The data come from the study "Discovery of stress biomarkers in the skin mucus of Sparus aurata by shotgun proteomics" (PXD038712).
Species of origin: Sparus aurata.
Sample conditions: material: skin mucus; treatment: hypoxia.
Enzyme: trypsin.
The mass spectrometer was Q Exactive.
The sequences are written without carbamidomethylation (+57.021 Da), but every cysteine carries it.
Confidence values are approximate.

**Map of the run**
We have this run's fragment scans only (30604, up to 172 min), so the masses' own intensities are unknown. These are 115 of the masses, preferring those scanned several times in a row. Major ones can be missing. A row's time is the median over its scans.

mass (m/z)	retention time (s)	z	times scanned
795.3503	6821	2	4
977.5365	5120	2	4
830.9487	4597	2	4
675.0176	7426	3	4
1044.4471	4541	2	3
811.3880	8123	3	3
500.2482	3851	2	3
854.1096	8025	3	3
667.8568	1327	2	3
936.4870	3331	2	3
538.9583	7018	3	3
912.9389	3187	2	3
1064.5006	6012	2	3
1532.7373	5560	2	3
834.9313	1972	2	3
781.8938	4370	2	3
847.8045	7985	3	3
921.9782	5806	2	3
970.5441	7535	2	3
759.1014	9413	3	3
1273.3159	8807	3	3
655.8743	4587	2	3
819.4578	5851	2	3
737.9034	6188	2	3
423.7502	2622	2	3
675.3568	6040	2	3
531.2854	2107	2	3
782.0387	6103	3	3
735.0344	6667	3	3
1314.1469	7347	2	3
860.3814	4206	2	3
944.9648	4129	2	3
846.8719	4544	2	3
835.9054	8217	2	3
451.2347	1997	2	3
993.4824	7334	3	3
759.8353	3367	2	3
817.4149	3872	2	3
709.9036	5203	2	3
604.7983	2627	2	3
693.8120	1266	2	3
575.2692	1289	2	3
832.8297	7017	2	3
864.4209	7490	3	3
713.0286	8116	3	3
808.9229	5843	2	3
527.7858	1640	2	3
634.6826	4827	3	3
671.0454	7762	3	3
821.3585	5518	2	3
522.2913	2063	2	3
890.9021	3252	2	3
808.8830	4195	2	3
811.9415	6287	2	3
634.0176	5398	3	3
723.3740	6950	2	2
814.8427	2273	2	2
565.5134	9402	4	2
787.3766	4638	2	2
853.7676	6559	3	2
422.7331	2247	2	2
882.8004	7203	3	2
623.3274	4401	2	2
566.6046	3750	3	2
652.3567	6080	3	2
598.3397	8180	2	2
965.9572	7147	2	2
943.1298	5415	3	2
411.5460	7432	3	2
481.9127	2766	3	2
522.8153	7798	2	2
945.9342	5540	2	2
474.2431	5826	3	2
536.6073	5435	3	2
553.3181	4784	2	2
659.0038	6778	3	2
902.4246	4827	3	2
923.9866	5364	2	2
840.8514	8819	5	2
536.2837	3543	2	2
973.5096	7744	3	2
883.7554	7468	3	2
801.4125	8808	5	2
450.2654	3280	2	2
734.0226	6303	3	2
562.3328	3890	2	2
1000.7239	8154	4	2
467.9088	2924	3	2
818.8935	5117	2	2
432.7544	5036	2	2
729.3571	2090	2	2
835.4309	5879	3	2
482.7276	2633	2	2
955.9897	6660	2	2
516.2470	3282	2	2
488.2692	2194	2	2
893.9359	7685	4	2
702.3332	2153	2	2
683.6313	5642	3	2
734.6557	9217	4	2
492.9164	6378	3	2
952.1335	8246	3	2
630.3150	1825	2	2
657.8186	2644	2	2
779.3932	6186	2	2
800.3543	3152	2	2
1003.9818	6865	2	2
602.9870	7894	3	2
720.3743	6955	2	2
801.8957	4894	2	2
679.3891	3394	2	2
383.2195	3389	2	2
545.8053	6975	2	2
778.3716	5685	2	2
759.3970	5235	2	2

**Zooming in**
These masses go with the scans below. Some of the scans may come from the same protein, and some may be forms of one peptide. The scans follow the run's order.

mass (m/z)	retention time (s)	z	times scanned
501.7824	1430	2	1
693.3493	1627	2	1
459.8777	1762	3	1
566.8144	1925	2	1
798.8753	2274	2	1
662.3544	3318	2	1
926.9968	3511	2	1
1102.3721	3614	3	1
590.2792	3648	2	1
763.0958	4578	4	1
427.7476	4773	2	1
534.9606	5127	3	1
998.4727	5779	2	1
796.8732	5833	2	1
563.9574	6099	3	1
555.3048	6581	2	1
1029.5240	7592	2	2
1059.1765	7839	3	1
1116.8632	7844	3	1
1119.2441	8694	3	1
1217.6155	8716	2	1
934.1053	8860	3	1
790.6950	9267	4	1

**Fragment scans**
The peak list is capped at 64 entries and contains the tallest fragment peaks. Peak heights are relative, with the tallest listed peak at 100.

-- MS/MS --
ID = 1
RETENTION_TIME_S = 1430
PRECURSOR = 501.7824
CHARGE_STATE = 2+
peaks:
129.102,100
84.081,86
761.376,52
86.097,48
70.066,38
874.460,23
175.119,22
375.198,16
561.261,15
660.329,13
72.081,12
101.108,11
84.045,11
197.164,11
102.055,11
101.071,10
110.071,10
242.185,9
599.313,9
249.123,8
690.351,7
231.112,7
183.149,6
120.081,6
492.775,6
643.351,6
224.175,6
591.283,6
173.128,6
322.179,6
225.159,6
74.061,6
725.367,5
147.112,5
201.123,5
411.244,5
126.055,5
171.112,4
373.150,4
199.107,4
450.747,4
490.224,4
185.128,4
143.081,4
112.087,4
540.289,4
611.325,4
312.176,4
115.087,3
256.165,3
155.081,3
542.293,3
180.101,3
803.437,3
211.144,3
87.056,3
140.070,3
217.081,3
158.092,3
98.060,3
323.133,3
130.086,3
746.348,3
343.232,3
Fragment ions:
175.119: y1
375.198: y3
490.224: y4
561.261: y5
660.329: y6
761.376: y7
874.460: y8
242.185: b2
343.232: b3
158.092: y1-NH3
224.175: b2-H2O
225.159: b2-NH3
101.108: a1
492.775: p-H2O^2
72.081: imm V
74.061: imm T
84.045: imm E-H2O
84.081: imm K-NH3
86.097: imm L/I
102.055: imm E
112.087: imm R-NH3
Best candidate: KLTVADAER
Assignment confidence: very strong
Close rivals: -

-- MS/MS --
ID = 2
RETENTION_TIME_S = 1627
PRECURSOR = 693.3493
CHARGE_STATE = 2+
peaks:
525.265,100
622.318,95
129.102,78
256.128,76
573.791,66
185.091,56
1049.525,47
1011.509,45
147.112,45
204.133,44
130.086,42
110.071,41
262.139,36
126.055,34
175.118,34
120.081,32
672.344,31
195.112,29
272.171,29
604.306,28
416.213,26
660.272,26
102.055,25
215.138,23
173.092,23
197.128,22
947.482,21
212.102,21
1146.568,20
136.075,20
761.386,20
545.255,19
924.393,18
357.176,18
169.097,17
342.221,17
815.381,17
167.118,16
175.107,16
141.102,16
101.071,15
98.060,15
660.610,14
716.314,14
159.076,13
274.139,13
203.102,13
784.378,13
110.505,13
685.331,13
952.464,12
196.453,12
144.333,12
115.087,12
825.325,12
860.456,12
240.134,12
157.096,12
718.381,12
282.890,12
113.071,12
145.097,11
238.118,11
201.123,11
Fragment ions:
147.112: y1
204.133: y2
416.213: y4
716.314: y7
815.381: y8
1011.509: y10
173.092: b2
274.139: b3
129.102: y1-H2O
130.086: y1-NH3
256.128: b3-H2O
357.176: b4-H2O
952.464: b10-H2O
1049.525: b11-H2O
145.097: a2
Best candidate: ATTTPVVANDPDGK
Assignment confidence: very strong
Close rivals: -

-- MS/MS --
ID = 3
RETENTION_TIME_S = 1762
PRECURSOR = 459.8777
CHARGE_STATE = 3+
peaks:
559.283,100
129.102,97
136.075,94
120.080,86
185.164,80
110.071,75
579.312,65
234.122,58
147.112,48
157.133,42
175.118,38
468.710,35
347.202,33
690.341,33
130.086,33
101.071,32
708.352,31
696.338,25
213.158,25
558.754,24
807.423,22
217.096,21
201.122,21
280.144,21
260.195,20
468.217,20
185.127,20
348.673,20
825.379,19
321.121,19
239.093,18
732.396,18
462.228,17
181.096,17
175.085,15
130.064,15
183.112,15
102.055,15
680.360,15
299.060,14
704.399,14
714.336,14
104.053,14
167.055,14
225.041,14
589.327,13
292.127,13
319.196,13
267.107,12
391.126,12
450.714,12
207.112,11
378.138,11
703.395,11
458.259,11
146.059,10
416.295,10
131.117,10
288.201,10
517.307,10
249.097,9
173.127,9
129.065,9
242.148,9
Fragment ions:
175.118: y1
347.202: y3
462.228: y4
559.283: y5
280.144: y5^2
696.338: y6
348.673: y6^2
825.379: y7
558.754: y9^2
468.217: y8-H2O^2
468.710: y8-NH3^2
234.122: a2
101.071: imm Q
102.055: imm E
110.071: imm H
120.080: imm F
136.075: imm Y
Best candidate: NFYQEHPDATR
Assignment confidence: very strong
Close rivals: -

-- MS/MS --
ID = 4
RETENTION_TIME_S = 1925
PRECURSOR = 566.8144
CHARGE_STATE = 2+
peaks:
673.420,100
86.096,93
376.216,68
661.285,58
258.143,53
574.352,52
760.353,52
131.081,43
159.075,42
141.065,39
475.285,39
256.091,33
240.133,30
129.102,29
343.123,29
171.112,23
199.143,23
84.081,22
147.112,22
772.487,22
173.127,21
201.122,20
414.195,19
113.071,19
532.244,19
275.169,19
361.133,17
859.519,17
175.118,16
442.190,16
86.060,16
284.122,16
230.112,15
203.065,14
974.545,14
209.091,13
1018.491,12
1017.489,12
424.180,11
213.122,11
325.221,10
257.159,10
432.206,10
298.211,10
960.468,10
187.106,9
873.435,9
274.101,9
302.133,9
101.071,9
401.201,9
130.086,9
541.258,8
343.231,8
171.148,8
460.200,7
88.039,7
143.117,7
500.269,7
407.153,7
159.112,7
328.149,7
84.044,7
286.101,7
Fragment ions:
147.112: y1
275.169: y2
376.216: y3
475.285: y4
574.352: y5
673.420: y6
772.487: y7
859.519: y8
974.545: y9
159.075: b2
274.101: b3
361.133: b4
460.200: b5
129.102: y1-H2O
130.086: y1-NH3
257.159: y2-H2O
258.143: y2-NH3
141.065: b2-H2O
256.091: b3-H2O
343.123: b4-H2O
442.190: b5-H2O
541.258: b6-H2O
131.081: a2
432.206: a5
159.112: int(SV-CO)
171.148: int(VV-CO)
173.127: int(VT-CO)
187.106: int(SV)
199.143: int(VV)
201.122: int(VT)
203.065: int(DS)
230.112: int(TQ)
284.122: int(DSV-H2O)
298.211: int(VVV)
302.133: int(DSV)
401.201: int(DSVV)
84.044: imm Q-NH3
84.081: imm K-NH3
88.039: imm D
101.071: imm Q
Best candidate: GTDSVVVVTQK
Assignment confidence: very strong
Close rivals: -

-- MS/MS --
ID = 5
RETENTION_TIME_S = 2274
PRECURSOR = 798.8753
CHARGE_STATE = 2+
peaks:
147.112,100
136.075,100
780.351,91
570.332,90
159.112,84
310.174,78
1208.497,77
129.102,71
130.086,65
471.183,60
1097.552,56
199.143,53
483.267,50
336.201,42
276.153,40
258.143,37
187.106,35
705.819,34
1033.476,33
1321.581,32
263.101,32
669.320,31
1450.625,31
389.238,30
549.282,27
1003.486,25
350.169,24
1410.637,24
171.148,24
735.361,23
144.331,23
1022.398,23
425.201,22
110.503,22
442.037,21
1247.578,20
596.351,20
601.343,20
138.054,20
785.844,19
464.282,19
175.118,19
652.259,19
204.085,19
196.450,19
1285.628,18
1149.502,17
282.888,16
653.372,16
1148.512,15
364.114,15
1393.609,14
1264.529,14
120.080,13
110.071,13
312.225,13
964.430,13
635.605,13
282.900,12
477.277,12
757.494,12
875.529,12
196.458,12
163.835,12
Fragment ions:
147.112: y1
276.153: y2
389.238: y3
1033.476: y8
1247.578: y10
1410.637: y11
705.819: y11^2
187.106: b2
350.169: b3
425.201: b7^2
964.430: b8
1208.497: b10
1321.581: b11
1450.625: b12
129.102: y1-H2O
130.086: y1-NH3
258.143: y2-H2O
1393.609: y11-NH3
159.112: a2
136.075: imm Y
Best candidate: SVYVDERDEDLEK
Assignment confidence: very strong
Close rivals: -

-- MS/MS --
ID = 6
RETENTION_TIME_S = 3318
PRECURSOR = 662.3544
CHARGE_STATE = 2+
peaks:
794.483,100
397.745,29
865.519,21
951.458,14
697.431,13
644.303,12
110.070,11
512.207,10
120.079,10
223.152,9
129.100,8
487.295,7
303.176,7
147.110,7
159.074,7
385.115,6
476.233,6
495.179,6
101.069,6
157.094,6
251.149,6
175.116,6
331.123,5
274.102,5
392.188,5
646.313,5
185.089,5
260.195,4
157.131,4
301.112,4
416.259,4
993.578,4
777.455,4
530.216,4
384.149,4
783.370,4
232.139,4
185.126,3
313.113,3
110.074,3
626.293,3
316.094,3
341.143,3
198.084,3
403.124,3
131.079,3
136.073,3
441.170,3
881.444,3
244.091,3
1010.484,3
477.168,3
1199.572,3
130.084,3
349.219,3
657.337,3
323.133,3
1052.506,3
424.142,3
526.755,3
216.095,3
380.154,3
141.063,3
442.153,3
Fragment ions:
175.116: y1
232.139: y2
303.176: y3
416.259: y4
487.295: y5
697.431: y7
349.219: y7^2
794.483: y8
397.745: y8^2
865.519: y9
993.578: y10
159.074: b2
216.095: b3
331.123: b4
530.216: b6
777.455: y8-NH3
141.063: b2-H2O
198.084: b3-H2O
313.113: b4-H2O
441.170: b5-H2O
442.153: b5-NH3
512.207: b6-H2O
131.079: a2
157.131: int(IA-CO)
185.126: int(IA)
244.091: int(DQ)
274.102: int(TGD)
301.112: int(GDQ)
101.069: imm Q
Best candidate: GTGDQAPPIAIAGR
Assignment confidence: very strong
Close rivals: -
Probable co-eluting peptide: SPTNSGELFTPAHEENVR (3+, m/z 662.32): b2 185.089, y5 646.313, y6 783.370, y8 951.458, y9 1052.506, y10 1199.572

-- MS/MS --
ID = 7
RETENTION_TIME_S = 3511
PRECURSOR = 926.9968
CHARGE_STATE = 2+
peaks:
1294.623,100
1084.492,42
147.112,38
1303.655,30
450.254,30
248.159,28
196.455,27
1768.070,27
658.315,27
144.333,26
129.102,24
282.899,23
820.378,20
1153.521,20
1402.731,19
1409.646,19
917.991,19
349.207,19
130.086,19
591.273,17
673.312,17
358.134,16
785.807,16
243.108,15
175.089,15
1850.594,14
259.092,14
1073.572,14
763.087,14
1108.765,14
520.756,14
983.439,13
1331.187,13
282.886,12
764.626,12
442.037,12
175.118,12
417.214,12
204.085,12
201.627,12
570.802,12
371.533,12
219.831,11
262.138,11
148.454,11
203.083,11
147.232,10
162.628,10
Fragment ions: none made
Best candidate: no confident match

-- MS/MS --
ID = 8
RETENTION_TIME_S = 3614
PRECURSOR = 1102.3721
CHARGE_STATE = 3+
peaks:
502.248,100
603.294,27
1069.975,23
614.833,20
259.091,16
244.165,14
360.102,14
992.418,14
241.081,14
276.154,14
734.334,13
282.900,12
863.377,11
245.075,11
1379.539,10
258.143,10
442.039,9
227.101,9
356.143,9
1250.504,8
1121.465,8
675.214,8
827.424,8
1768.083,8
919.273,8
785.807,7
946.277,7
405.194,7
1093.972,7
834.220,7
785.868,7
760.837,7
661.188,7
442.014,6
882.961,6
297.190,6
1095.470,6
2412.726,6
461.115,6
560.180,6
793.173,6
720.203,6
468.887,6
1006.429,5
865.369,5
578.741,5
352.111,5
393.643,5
Fragment ions: none made
Best candidate: none found

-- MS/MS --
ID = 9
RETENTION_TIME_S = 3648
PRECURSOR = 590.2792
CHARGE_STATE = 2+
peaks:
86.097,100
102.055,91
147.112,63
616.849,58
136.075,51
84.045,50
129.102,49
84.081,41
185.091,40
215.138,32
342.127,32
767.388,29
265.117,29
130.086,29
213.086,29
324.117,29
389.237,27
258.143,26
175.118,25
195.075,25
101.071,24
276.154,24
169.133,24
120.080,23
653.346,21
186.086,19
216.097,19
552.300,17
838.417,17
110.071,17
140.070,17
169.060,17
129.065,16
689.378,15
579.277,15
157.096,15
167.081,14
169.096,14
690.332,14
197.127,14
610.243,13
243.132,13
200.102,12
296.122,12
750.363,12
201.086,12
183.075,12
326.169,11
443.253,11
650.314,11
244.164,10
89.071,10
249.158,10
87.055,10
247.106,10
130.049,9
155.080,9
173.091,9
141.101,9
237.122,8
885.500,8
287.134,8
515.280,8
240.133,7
Fragment ions:
147.112: y1
276.154: y2
389.237: y3
552.300: y4
653.346: y5
767.388: y6
213.086: b2
342.127: b3
129.102: y1-H2O
130.086: y1-NH3
258.143: y2-H2O
750.363: y6-NH3
195.075: b2-H2O
324.117: b3-H2O
610.243: b6-H2O
84.045: a1
185.091: a2
173.091: int(EA-CO)
183.075: int(EA-H2O)
186.086: int(AN)
201.086: int(EA)
215.138: int(LE-CO)
216.097: int(NT)
237.122: int(TY-CO)
243.132: int(LE)
247.106: int(TY-H2O)
265.117: int(TY)
287.134: int(ANT)
84.081: imm K-NH3
86.097: imm L/I
87.055: imm N
101.071: imm Q
102.055: imm E
136.075: imm Y
Best candidate: [Gln->pyro-Glu]-QTEANTYLEK
Assignment confidence: very strong
Close rivals: -

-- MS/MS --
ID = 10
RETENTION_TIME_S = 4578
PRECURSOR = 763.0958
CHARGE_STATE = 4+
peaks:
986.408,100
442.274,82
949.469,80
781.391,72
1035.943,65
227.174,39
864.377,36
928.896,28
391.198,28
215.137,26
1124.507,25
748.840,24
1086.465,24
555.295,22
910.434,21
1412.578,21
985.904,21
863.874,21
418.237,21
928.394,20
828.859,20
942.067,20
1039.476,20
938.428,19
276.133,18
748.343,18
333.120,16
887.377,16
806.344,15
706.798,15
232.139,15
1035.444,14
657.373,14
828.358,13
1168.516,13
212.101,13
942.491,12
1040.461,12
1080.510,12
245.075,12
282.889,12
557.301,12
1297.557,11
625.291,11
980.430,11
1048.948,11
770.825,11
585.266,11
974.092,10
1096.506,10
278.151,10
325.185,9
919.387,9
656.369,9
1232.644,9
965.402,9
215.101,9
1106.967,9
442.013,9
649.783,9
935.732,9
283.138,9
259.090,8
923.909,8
Fragment ions:
232.139: y2
418.237: y4
555.295: y5
278.151: y5^2
781.391: y7
391.198: y7^2
910.434: y8
1039.476: y9
1168.516: y10
1297.557: y11
1412.578: y12
706.798: y12^2
770.825: y13^2
806.344: y14^2
1048.948: y19^2
227.174: b2
Best candidate: ILFQEAHNGPTTEAQDEEEEPEHSVGR
Assignment confidence: strong
Close rivals: -

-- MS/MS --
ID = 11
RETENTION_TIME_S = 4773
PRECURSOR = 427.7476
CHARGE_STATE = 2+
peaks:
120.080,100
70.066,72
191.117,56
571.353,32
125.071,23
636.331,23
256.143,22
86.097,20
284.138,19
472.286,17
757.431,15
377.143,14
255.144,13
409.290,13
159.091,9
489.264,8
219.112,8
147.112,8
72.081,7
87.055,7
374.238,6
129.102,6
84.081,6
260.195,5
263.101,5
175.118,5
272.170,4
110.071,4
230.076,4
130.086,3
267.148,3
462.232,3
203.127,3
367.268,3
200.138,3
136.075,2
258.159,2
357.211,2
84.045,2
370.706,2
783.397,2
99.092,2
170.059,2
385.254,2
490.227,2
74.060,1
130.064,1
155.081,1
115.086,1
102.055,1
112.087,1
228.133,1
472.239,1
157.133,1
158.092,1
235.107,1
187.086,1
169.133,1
Fragment ions:
175.118: y1
272.170: y2
385.254: y3
472.286: y4
571.353: y5
757.431: y6
284.138: b2
158.092: y1-NH3
255.144: y2-NH3
228.133: y4-NH3^2
370.706: y6-NH3^2
256.143: a2
70.066: imm P
72.081: imm V
86.097: imm L/I
112.087: imm R-NH3
159.091: imm W
Best candidate: PWVSLPR
Assignment confidence: strong
Close rivals: -
Probable co-eluting peptide: AFFDNLK (2+, m/z 427.72): y1 147.112, b2 219.112, y2 260.195, y3 374.238, y4 489.264, y5 636.331, y6 783.397

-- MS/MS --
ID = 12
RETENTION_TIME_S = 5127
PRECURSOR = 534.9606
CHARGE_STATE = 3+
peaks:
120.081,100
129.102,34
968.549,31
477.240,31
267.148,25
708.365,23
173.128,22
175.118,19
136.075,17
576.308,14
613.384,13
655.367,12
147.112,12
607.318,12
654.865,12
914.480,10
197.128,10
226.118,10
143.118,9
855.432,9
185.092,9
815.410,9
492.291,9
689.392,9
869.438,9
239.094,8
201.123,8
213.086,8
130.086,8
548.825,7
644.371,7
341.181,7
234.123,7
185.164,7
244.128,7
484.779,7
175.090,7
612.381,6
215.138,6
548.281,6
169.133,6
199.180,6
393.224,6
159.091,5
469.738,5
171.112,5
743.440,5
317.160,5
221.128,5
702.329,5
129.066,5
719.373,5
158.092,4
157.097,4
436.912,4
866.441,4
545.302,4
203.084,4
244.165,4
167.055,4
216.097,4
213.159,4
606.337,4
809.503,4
Fragment ions:
175.118: y1
545.302: y4
644.371: y5
743.440: y6
968.549: y8
484.779: y8^2
548.825: y9^2
606.337: y10^2
654.865: y11^2
436.912: y11^3
158.092: y1-NH3
267.148: a2
341.181: int(PDK)
120.081: imm F
655.367: y11^2 isotope
Best candidate: FFPDKPQVVEQIR
Assignment confidence: very strong
Close rivals: -
Probable co-eluting peptide: KTDIDEIVLVGGSTR (3+, m/z 534.96): y5 477.240, y6 576.308, y7 689.392, b6 702.329, b7 815.410, b8 914.480

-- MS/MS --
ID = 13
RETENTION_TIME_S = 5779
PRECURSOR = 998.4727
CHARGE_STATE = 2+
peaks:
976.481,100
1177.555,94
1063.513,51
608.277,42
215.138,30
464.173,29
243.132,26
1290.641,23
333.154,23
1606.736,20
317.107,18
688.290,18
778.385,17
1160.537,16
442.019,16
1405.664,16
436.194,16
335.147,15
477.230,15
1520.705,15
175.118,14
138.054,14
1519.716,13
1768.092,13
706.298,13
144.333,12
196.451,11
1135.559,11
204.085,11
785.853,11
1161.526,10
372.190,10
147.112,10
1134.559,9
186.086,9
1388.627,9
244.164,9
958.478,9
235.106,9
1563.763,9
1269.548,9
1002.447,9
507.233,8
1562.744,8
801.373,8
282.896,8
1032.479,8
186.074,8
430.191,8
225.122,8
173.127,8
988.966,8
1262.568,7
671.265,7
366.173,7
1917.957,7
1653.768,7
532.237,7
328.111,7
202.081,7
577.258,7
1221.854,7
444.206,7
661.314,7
Fragment ions:
175.118: y1
335.147: y2
436.194: y3
507.233: y4
608.277: y5
778.385: y7
976.481: y9
1063.513: y10
1177.555: y11
1290.641: y12
1405.664: y13
1519.716: y14
1606.736: y15
243.132: b2
477.230: b4
706.298: b6
958.478: y9-H2O
1160.537: y11-NH3
1388.627: y13-NH3
225.122: b2-H2O
372.190: b3-H2O
688.290: b6-H2O
801.373: b7-H2O
1002.447: b9-H2O
215.138: a2
202.081: int(SN)
235.106: int(FS)
317.107: int(SND)
430.191: int(SNDI)
464.173: int(FSND)
Best candidate: ELFSNDINSPTGITATCR
Assignment confidence: very strong
Close rivals: -

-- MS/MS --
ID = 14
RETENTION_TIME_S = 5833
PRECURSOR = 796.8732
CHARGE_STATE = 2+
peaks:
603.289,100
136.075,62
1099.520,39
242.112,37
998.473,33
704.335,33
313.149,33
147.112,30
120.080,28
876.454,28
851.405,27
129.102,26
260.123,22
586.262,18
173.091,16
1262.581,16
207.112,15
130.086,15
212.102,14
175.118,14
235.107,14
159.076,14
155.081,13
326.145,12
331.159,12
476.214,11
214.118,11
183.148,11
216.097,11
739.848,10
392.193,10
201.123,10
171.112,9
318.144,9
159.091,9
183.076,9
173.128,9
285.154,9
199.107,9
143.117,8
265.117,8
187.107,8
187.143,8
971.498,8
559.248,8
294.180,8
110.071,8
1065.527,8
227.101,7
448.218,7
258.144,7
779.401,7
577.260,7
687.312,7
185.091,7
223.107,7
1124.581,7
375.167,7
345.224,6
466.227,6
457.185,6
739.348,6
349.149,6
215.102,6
Fragment ions:
147.112: y1
392.193: y3
603.289: y5
704.335: y6
851.405: y7
998.473: y8
1099.520: y9
1262.581: y10
159.076: b2
260.123: b3
331.159: b4
129.102: y1-H2O
130.086: y1-NH3
375.167: y3-NH3
586.262: y5-NH3
687.312: y6-NH3
242.112: b3-H2O
313.149: b4-H2O
476.214: b5-H2O
577.260: b6-H2O
155.081: int(TA-H2O)
171.112: int(TP-CO)
173.091: int(TA)
199.107: int(TP)
207.112: int(AY-CO)
212.102: int(PN)
235.107: int(AY)
265.117: int(YT)
326.145: int(PNN)
457.185: int(PNNM)
120.080: imm F
136.075: imm Y
Best candidate: TGTAYTFFTPNNMK
Assignment confidence: very strong
Close rivals: -

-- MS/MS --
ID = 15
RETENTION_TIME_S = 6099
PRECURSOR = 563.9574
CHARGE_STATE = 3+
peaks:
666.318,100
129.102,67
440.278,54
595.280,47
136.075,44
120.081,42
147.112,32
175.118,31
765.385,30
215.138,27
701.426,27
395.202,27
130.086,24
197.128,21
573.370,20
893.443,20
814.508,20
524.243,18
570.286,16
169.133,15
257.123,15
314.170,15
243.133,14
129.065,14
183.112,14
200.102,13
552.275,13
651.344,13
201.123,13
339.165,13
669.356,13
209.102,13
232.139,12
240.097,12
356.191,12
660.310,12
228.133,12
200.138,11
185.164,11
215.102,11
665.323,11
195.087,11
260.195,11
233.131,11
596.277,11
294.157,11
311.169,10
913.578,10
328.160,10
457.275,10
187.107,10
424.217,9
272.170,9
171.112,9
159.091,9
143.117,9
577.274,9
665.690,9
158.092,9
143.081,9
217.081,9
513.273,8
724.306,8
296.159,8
Fragment ions:
175.118: y1
232.139: y2
395.202: y3
524.243: y4
595.280: y5
666.318: y6
765.385: y7
893.443: y8
243.133: b2
314.170: b3
570.286: b5
669.356: b6
158.092: y1-NH3
577.274: y5-H2O
296.159: b3-H2O
424.217: b4-H2O
552.275: b5-H2O
651.344: b6-H2O
215.138: a2
143.081: int(AA)
143.117: int(VA-CO)
171.112: int(VA)
200.102: int(AQ)
200.138: int(QV-CO)
228.133: int(QV)
257.123: int(QQ)
328.160: int(AQQ)
356.191: int(QQV)
136.075: imm Y
Best candidate: ELAQQVQQVAAEYGR
Assignment confidence: very strong
Close rivals: -

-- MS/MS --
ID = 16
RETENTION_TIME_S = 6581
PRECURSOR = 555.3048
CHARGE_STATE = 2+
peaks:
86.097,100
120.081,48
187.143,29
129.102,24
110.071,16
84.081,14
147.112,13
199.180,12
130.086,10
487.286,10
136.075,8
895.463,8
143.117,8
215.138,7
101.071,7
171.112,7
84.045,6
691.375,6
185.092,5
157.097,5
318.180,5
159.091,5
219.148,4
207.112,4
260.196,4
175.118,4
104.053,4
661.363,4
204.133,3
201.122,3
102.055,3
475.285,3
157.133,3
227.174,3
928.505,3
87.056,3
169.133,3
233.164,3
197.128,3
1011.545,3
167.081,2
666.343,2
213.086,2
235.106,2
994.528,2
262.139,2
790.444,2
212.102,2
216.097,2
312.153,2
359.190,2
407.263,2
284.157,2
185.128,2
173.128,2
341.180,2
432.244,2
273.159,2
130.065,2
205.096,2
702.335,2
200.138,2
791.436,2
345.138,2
Fragment ions:
147.112: y1
260.196: y2
475.285: y4
661.363: y5
895.463: y7
215.138: b2
129.102: y1-H2O
130.086: y1-NH3
197.128: b2-H2O
284.157: b3-H2O
187.143: a2
173.128: int(LS-CO)
201.122: int(LS)
207.112: int(SF-CO)
216.097: int(SQ)
235.106: int(SF)
84.045: imm Q-NH3
84.081: imm K-NH3
86.097: imm L/I
101.071: imm Q
120.081: imm F
159.091: imm W
Best candidate: TLSFWSQIK
Assignment confidence: very strong
Close rivals: -

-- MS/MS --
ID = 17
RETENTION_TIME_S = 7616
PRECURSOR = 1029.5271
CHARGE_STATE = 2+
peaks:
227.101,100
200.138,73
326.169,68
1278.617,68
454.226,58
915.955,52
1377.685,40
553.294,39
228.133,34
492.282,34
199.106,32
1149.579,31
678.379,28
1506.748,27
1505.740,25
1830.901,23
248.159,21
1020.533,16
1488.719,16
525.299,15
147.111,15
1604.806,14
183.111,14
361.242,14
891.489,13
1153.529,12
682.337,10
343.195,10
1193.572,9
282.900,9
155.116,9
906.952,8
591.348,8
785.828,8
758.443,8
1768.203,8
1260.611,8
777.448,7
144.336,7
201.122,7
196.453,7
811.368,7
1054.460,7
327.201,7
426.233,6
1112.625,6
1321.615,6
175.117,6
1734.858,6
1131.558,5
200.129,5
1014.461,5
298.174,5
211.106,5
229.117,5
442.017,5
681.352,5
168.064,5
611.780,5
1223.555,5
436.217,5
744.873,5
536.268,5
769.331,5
Fragment ions: none made
Best candidate: none found

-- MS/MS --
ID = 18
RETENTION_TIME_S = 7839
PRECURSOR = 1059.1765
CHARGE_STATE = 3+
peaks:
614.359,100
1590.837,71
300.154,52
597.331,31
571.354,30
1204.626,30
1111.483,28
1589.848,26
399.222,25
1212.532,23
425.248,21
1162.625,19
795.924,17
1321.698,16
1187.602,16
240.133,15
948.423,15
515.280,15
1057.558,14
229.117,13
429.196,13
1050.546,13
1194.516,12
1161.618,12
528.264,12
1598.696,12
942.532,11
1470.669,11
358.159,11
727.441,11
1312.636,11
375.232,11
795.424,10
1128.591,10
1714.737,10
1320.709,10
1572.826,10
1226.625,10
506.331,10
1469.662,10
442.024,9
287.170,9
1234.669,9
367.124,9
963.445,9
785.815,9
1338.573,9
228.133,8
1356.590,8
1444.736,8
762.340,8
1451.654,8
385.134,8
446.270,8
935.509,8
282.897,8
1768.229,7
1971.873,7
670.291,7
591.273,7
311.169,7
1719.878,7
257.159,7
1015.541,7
Fragment ions:
942.532: y9
1057.558: y10
1204.626: y11
515.280: b5
762.340: b7
948.423: b8
1111.483: b9
1212.532: b10
1356.590: b12
1469.662: b13
1598.696: b14
1187.602: y11-NH3
1444.736: y14-NH3
1194.516: b10-H2O
1338.573: b12-H2O
1451.654: b13-H2O
287.170: a3
240.133: int(PAA)
311.169: int(PAAA)
358.159: int(LED)
1470.669: b13 isotope
Best candidate: KGETVSCWYTGSLEDGTVFDTN[Deamidated]IPAAARK picked at isotope +1
Assignment confidence: strong
Close rivals: -

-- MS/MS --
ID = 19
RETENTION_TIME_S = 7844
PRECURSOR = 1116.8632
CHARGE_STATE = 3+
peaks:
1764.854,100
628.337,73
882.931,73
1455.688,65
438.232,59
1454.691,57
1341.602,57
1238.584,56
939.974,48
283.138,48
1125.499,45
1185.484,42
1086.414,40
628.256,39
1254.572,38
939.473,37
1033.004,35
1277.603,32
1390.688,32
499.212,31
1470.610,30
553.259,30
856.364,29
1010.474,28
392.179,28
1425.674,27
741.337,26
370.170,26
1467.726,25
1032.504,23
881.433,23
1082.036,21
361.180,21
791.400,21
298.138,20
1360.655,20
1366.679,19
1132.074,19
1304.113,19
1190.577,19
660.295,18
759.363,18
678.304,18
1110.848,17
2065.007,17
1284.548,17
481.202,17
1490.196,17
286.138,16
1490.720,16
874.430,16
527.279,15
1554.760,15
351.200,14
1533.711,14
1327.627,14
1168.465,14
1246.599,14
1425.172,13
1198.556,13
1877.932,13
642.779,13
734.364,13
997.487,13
Fragment ions:
351.200: y3
438.232: y4
553.259: y5
881.433: y8
1010.474: y9
1125.499: y10
1238.584: y11
1366.679: y12
1467.726: y13
734.364: y13^2
1764.854: y16
882.931: y16^2
1877.932: y17
939.473: y17^2
1032.504: y19^2
1082.036: y20^2
1246.599: y23^2
1304.113: y24^2
1360.655: y25^2
1425.172: y26^2
283.138: b3
370.170: b4
499.212: b5
628.256: b6
741.337: b7
856.364: b8
1086.414: b10
1185.484: b11
1284.548: b12
1470.610: b14
1341.602: b25^2
481.202: b5-H2O
1168.465: b11-NH3
1110.848: p-NH3^3
286.138: int(VAD)
298.138: int(PAE)
527.279: int(PAETK)
939.974: y17^2 isotope
1033.004: y19^2 isotope
1425.674: y26^2 isotope
Best candidate: PANSEELDDDVVADLPAETKLDESQIDSGFK picked at isotope +1
Assignment confidence: strong
Close rivals: -

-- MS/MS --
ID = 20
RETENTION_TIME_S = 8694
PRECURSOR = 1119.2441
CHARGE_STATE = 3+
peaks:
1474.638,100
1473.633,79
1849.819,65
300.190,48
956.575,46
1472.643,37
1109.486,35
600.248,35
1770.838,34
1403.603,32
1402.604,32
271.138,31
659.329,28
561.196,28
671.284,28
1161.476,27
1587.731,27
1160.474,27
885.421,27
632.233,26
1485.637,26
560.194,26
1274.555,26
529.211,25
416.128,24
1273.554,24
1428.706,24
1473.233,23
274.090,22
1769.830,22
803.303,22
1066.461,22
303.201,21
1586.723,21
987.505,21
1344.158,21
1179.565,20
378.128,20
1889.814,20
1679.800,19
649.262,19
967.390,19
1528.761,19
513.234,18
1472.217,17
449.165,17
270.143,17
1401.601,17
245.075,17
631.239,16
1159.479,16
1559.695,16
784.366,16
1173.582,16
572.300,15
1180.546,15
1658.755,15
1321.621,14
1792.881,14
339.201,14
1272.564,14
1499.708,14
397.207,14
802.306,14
Fragment ions:
303.201: y3
572.300: y6
659.329: y7
987.505: y10
1173.582: y11
1679.800: y15
1792.881: y16
1428.706: y27^2
1472.217: y28^2
1528.761: y29^2
300.190: b3
Best candidate: TVVLSGIESLALGDAHITNYQWSLQSGPDGVK
Assignment confidence: strong
Close rivals: -

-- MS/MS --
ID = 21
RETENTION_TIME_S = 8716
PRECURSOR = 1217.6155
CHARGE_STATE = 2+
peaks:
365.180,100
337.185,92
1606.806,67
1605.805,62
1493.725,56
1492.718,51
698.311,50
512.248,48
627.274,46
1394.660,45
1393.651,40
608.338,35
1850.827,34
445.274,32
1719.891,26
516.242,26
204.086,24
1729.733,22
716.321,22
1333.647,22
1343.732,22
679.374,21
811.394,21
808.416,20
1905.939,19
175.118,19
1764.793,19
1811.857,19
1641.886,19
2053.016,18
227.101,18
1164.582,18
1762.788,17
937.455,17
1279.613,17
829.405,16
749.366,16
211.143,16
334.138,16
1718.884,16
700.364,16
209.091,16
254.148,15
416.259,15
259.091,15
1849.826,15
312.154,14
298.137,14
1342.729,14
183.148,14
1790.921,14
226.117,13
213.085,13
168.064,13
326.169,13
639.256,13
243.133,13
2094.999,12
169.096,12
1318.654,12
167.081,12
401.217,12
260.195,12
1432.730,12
Fragment ions:
260.195: y2
445.274: y4
608.338: y5
679.374: y6
808.416: y7
937.455: y8
1164.582: y10
1279.613: y11
1393.651: y12
1492.718: y13
1605.805: y14
1718.884: y15
227.101: b2
716.321: b7
829.405: b8
209.091: b2-H2O
365.180: b4-H2O
512.248: b5-H2O
627.274: b6-H2O
698.311: b7-H2O
811.394: b8-H2O
243.133: int(LE)
254.148: int(PGV)
259.091: int(EE)
334.138: int(FDA)
401.217: int(PGVF)
516.242: int(PGVFD)
1394.660: y12 isotope
1493.725: y13 isotope
1606.806: y14 isotope
1719.891: y15 isotope
Best candidate: EPGVFDAIIVNDNLEEAYGQLK
Assignment confidence: strong
Close rivals: -

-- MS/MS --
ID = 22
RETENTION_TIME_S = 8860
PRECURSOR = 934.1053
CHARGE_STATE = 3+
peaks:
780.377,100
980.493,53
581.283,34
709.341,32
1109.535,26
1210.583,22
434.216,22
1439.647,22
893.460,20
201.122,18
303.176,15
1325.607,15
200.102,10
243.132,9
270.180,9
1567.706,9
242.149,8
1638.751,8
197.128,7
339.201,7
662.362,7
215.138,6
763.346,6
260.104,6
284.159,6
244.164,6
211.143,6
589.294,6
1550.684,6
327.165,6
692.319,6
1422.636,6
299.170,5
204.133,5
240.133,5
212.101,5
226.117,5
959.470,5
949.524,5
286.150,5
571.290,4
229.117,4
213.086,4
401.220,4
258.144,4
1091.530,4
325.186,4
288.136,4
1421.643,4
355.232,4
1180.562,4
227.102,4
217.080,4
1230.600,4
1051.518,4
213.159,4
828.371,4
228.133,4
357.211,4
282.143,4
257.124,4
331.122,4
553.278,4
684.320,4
Fragment ions:
303.176: y2
434.216: y3
581.283: y4
709.341: y5
780.377: y6
893.460: y7
980.493: y8
1109.535: y9
1210.583: y10
1325.607: y11
1439.647: y12
1567.706: y13
1638.751: y14
270.180: b3
357.211: b4
589.294: b6
286.150: y2-NH3
692.319: y5-NH3
763.346: y6-NH3
1091.530: y9-H2O
1421.643: y12-H2O
1550.684: y13-NH3
339.201: b4-H2O
571.290: b6-H2O
959.470: b10-H2O
200.102: int(QA)
201.122: int(LS)
213.159: int(VL)
217.080: int(DT)
240.133: int(GSL-H2O)
257.124: int(GQA)
258.144: int(GSL)
260.104: int(MQ)
299.170: int(LGQ)
331.122: int(NDT)
1422.636: y12-H2O isotope
Best candidate: GVLSTMMGSLGQAQNDTESIAQFMQR
Assignment confidence: very strong
Close rivals: -

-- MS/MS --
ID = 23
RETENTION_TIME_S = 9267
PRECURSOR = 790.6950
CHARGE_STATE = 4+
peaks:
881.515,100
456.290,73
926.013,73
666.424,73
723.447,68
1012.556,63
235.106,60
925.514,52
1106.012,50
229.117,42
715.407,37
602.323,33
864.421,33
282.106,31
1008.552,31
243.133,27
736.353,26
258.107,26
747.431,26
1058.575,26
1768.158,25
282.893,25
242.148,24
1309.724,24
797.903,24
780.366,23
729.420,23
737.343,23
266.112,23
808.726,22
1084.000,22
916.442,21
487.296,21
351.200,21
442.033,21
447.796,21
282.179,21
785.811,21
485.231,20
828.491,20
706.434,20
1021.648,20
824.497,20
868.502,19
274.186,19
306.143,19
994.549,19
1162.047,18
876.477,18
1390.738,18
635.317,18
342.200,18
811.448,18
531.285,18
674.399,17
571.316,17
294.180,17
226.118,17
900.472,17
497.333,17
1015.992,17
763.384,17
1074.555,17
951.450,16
Fragment ions:
456.290: y4
666.424: y6
723.447: y7
824.497: y8
881.515: y9
1012.556: y10
1309.724: y13
1021.648: b10
747.431: b14^2
811.448: b16^2
925.514: b18^2
994.549: y10-H2O
674.399: b13-H2O^2
1008.552: b20-H2O^2
242.148: int(AGL)
282.179: int(PLA)
926.013: b18^2 isotope
Best candidate: RGVKPLASIVSWAQAGLDPSIMGTGPIPAIR picked at isotope +1
Assignment confidence: strong
Close rivals: -

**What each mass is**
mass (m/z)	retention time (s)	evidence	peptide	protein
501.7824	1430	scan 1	KLTVADAER	Galactose-specific lectin nattectin-like (A0A671YZV5)
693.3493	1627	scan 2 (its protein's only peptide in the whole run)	ATTTPVVANDPDGK	KNTC1 (rests on one peptide)
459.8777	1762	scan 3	NFYQEHPDATR	a variant or close relative of DDX5
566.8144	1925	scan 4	GTDSVVVVTQK	Proteasome subunit alpha type (A0A671UPK0)
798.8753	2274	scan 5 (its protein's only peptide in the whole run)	SVYVDERDEDLEK	ZC3H15 (rests on one peptide)
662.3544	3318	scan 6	GTGDQAPPIAIAGR	Serine peptidase inhibitor, Kunitz type 1 b (A0A671TUN6)
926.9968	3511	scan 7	not assigned	-
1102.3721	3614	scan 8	not assigned	-
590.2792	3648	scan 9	[Gln->pyro-Glu]-QTEANTYLEK	Proteasome subunit alpha type (A0A671UPK0)
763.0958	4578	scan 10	ILFQEAHNGPTTEAQDEEEEPEHSVGR	TAOK1
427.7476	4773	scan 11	PWVSLPR	-
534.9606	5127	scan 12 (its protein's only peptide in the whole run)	FFPDKPQVVEQIR	GSS (rests on one peptide)
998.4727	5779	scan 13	ELFSNDINSPTGITATCR	tmpoa
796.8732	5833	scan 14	TGTAYTFFTPNNMK	a variant or close relative of DDX5
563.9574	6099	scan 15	ELAQQVQQVAAEYGR	DDX5
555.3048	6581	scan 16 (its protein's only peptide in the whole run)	TLSFWSQIK	GMPPA (rests on one peptide)
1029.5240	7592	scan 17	not assigned	-
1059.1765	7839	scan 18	KGETVSCWYTGSLEDGTVFDTN[Deamidated]IPAAARK picked at isotope +1	FKBP3
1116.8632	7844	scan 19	PANSEELDDDVVADLPAETKLDESQIDSGFK picked at isotope +1	CAPN1
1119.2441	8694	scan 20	TVVLSGIESLALGDAHITNYQWSLQSGPDGVK	Serine peptidase inhibitor, Kunitz type 1 b (A0A671TUN6)
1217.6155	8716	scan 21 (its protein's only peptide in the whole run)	EPGVFDAIIVNDNLEEAYGQLK	GUK1 (rests on one peptide)
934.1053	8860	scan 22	GVLSTMMGSLGQAQNDTESIAQFMQR	BAG6
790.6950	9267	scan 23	RGVKPLASIVSWAQAGLDPSIMGTGPIPAIR picked at isotope +1	ACAT2

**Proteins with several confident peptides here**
- Scans 3, 14 and 15: 3 peptides of RNA helicase (DDX5, A0A671TY49) or of its close relatives.
- Scans 4 and 9: 2 peptides of Proteasome subunit alpha type (LOC115597562, A0A671UPK0). These scans cover residues 44-54 and 172-181 of its 246 residues.
- Scans 6 and 20: 2 peptides of Serine peptidase inhibitor, Kunitz type 1 b (LOC115573527, A0A671TUN6). These scans cover residues 136-149 and 158-189 of its 504 residues.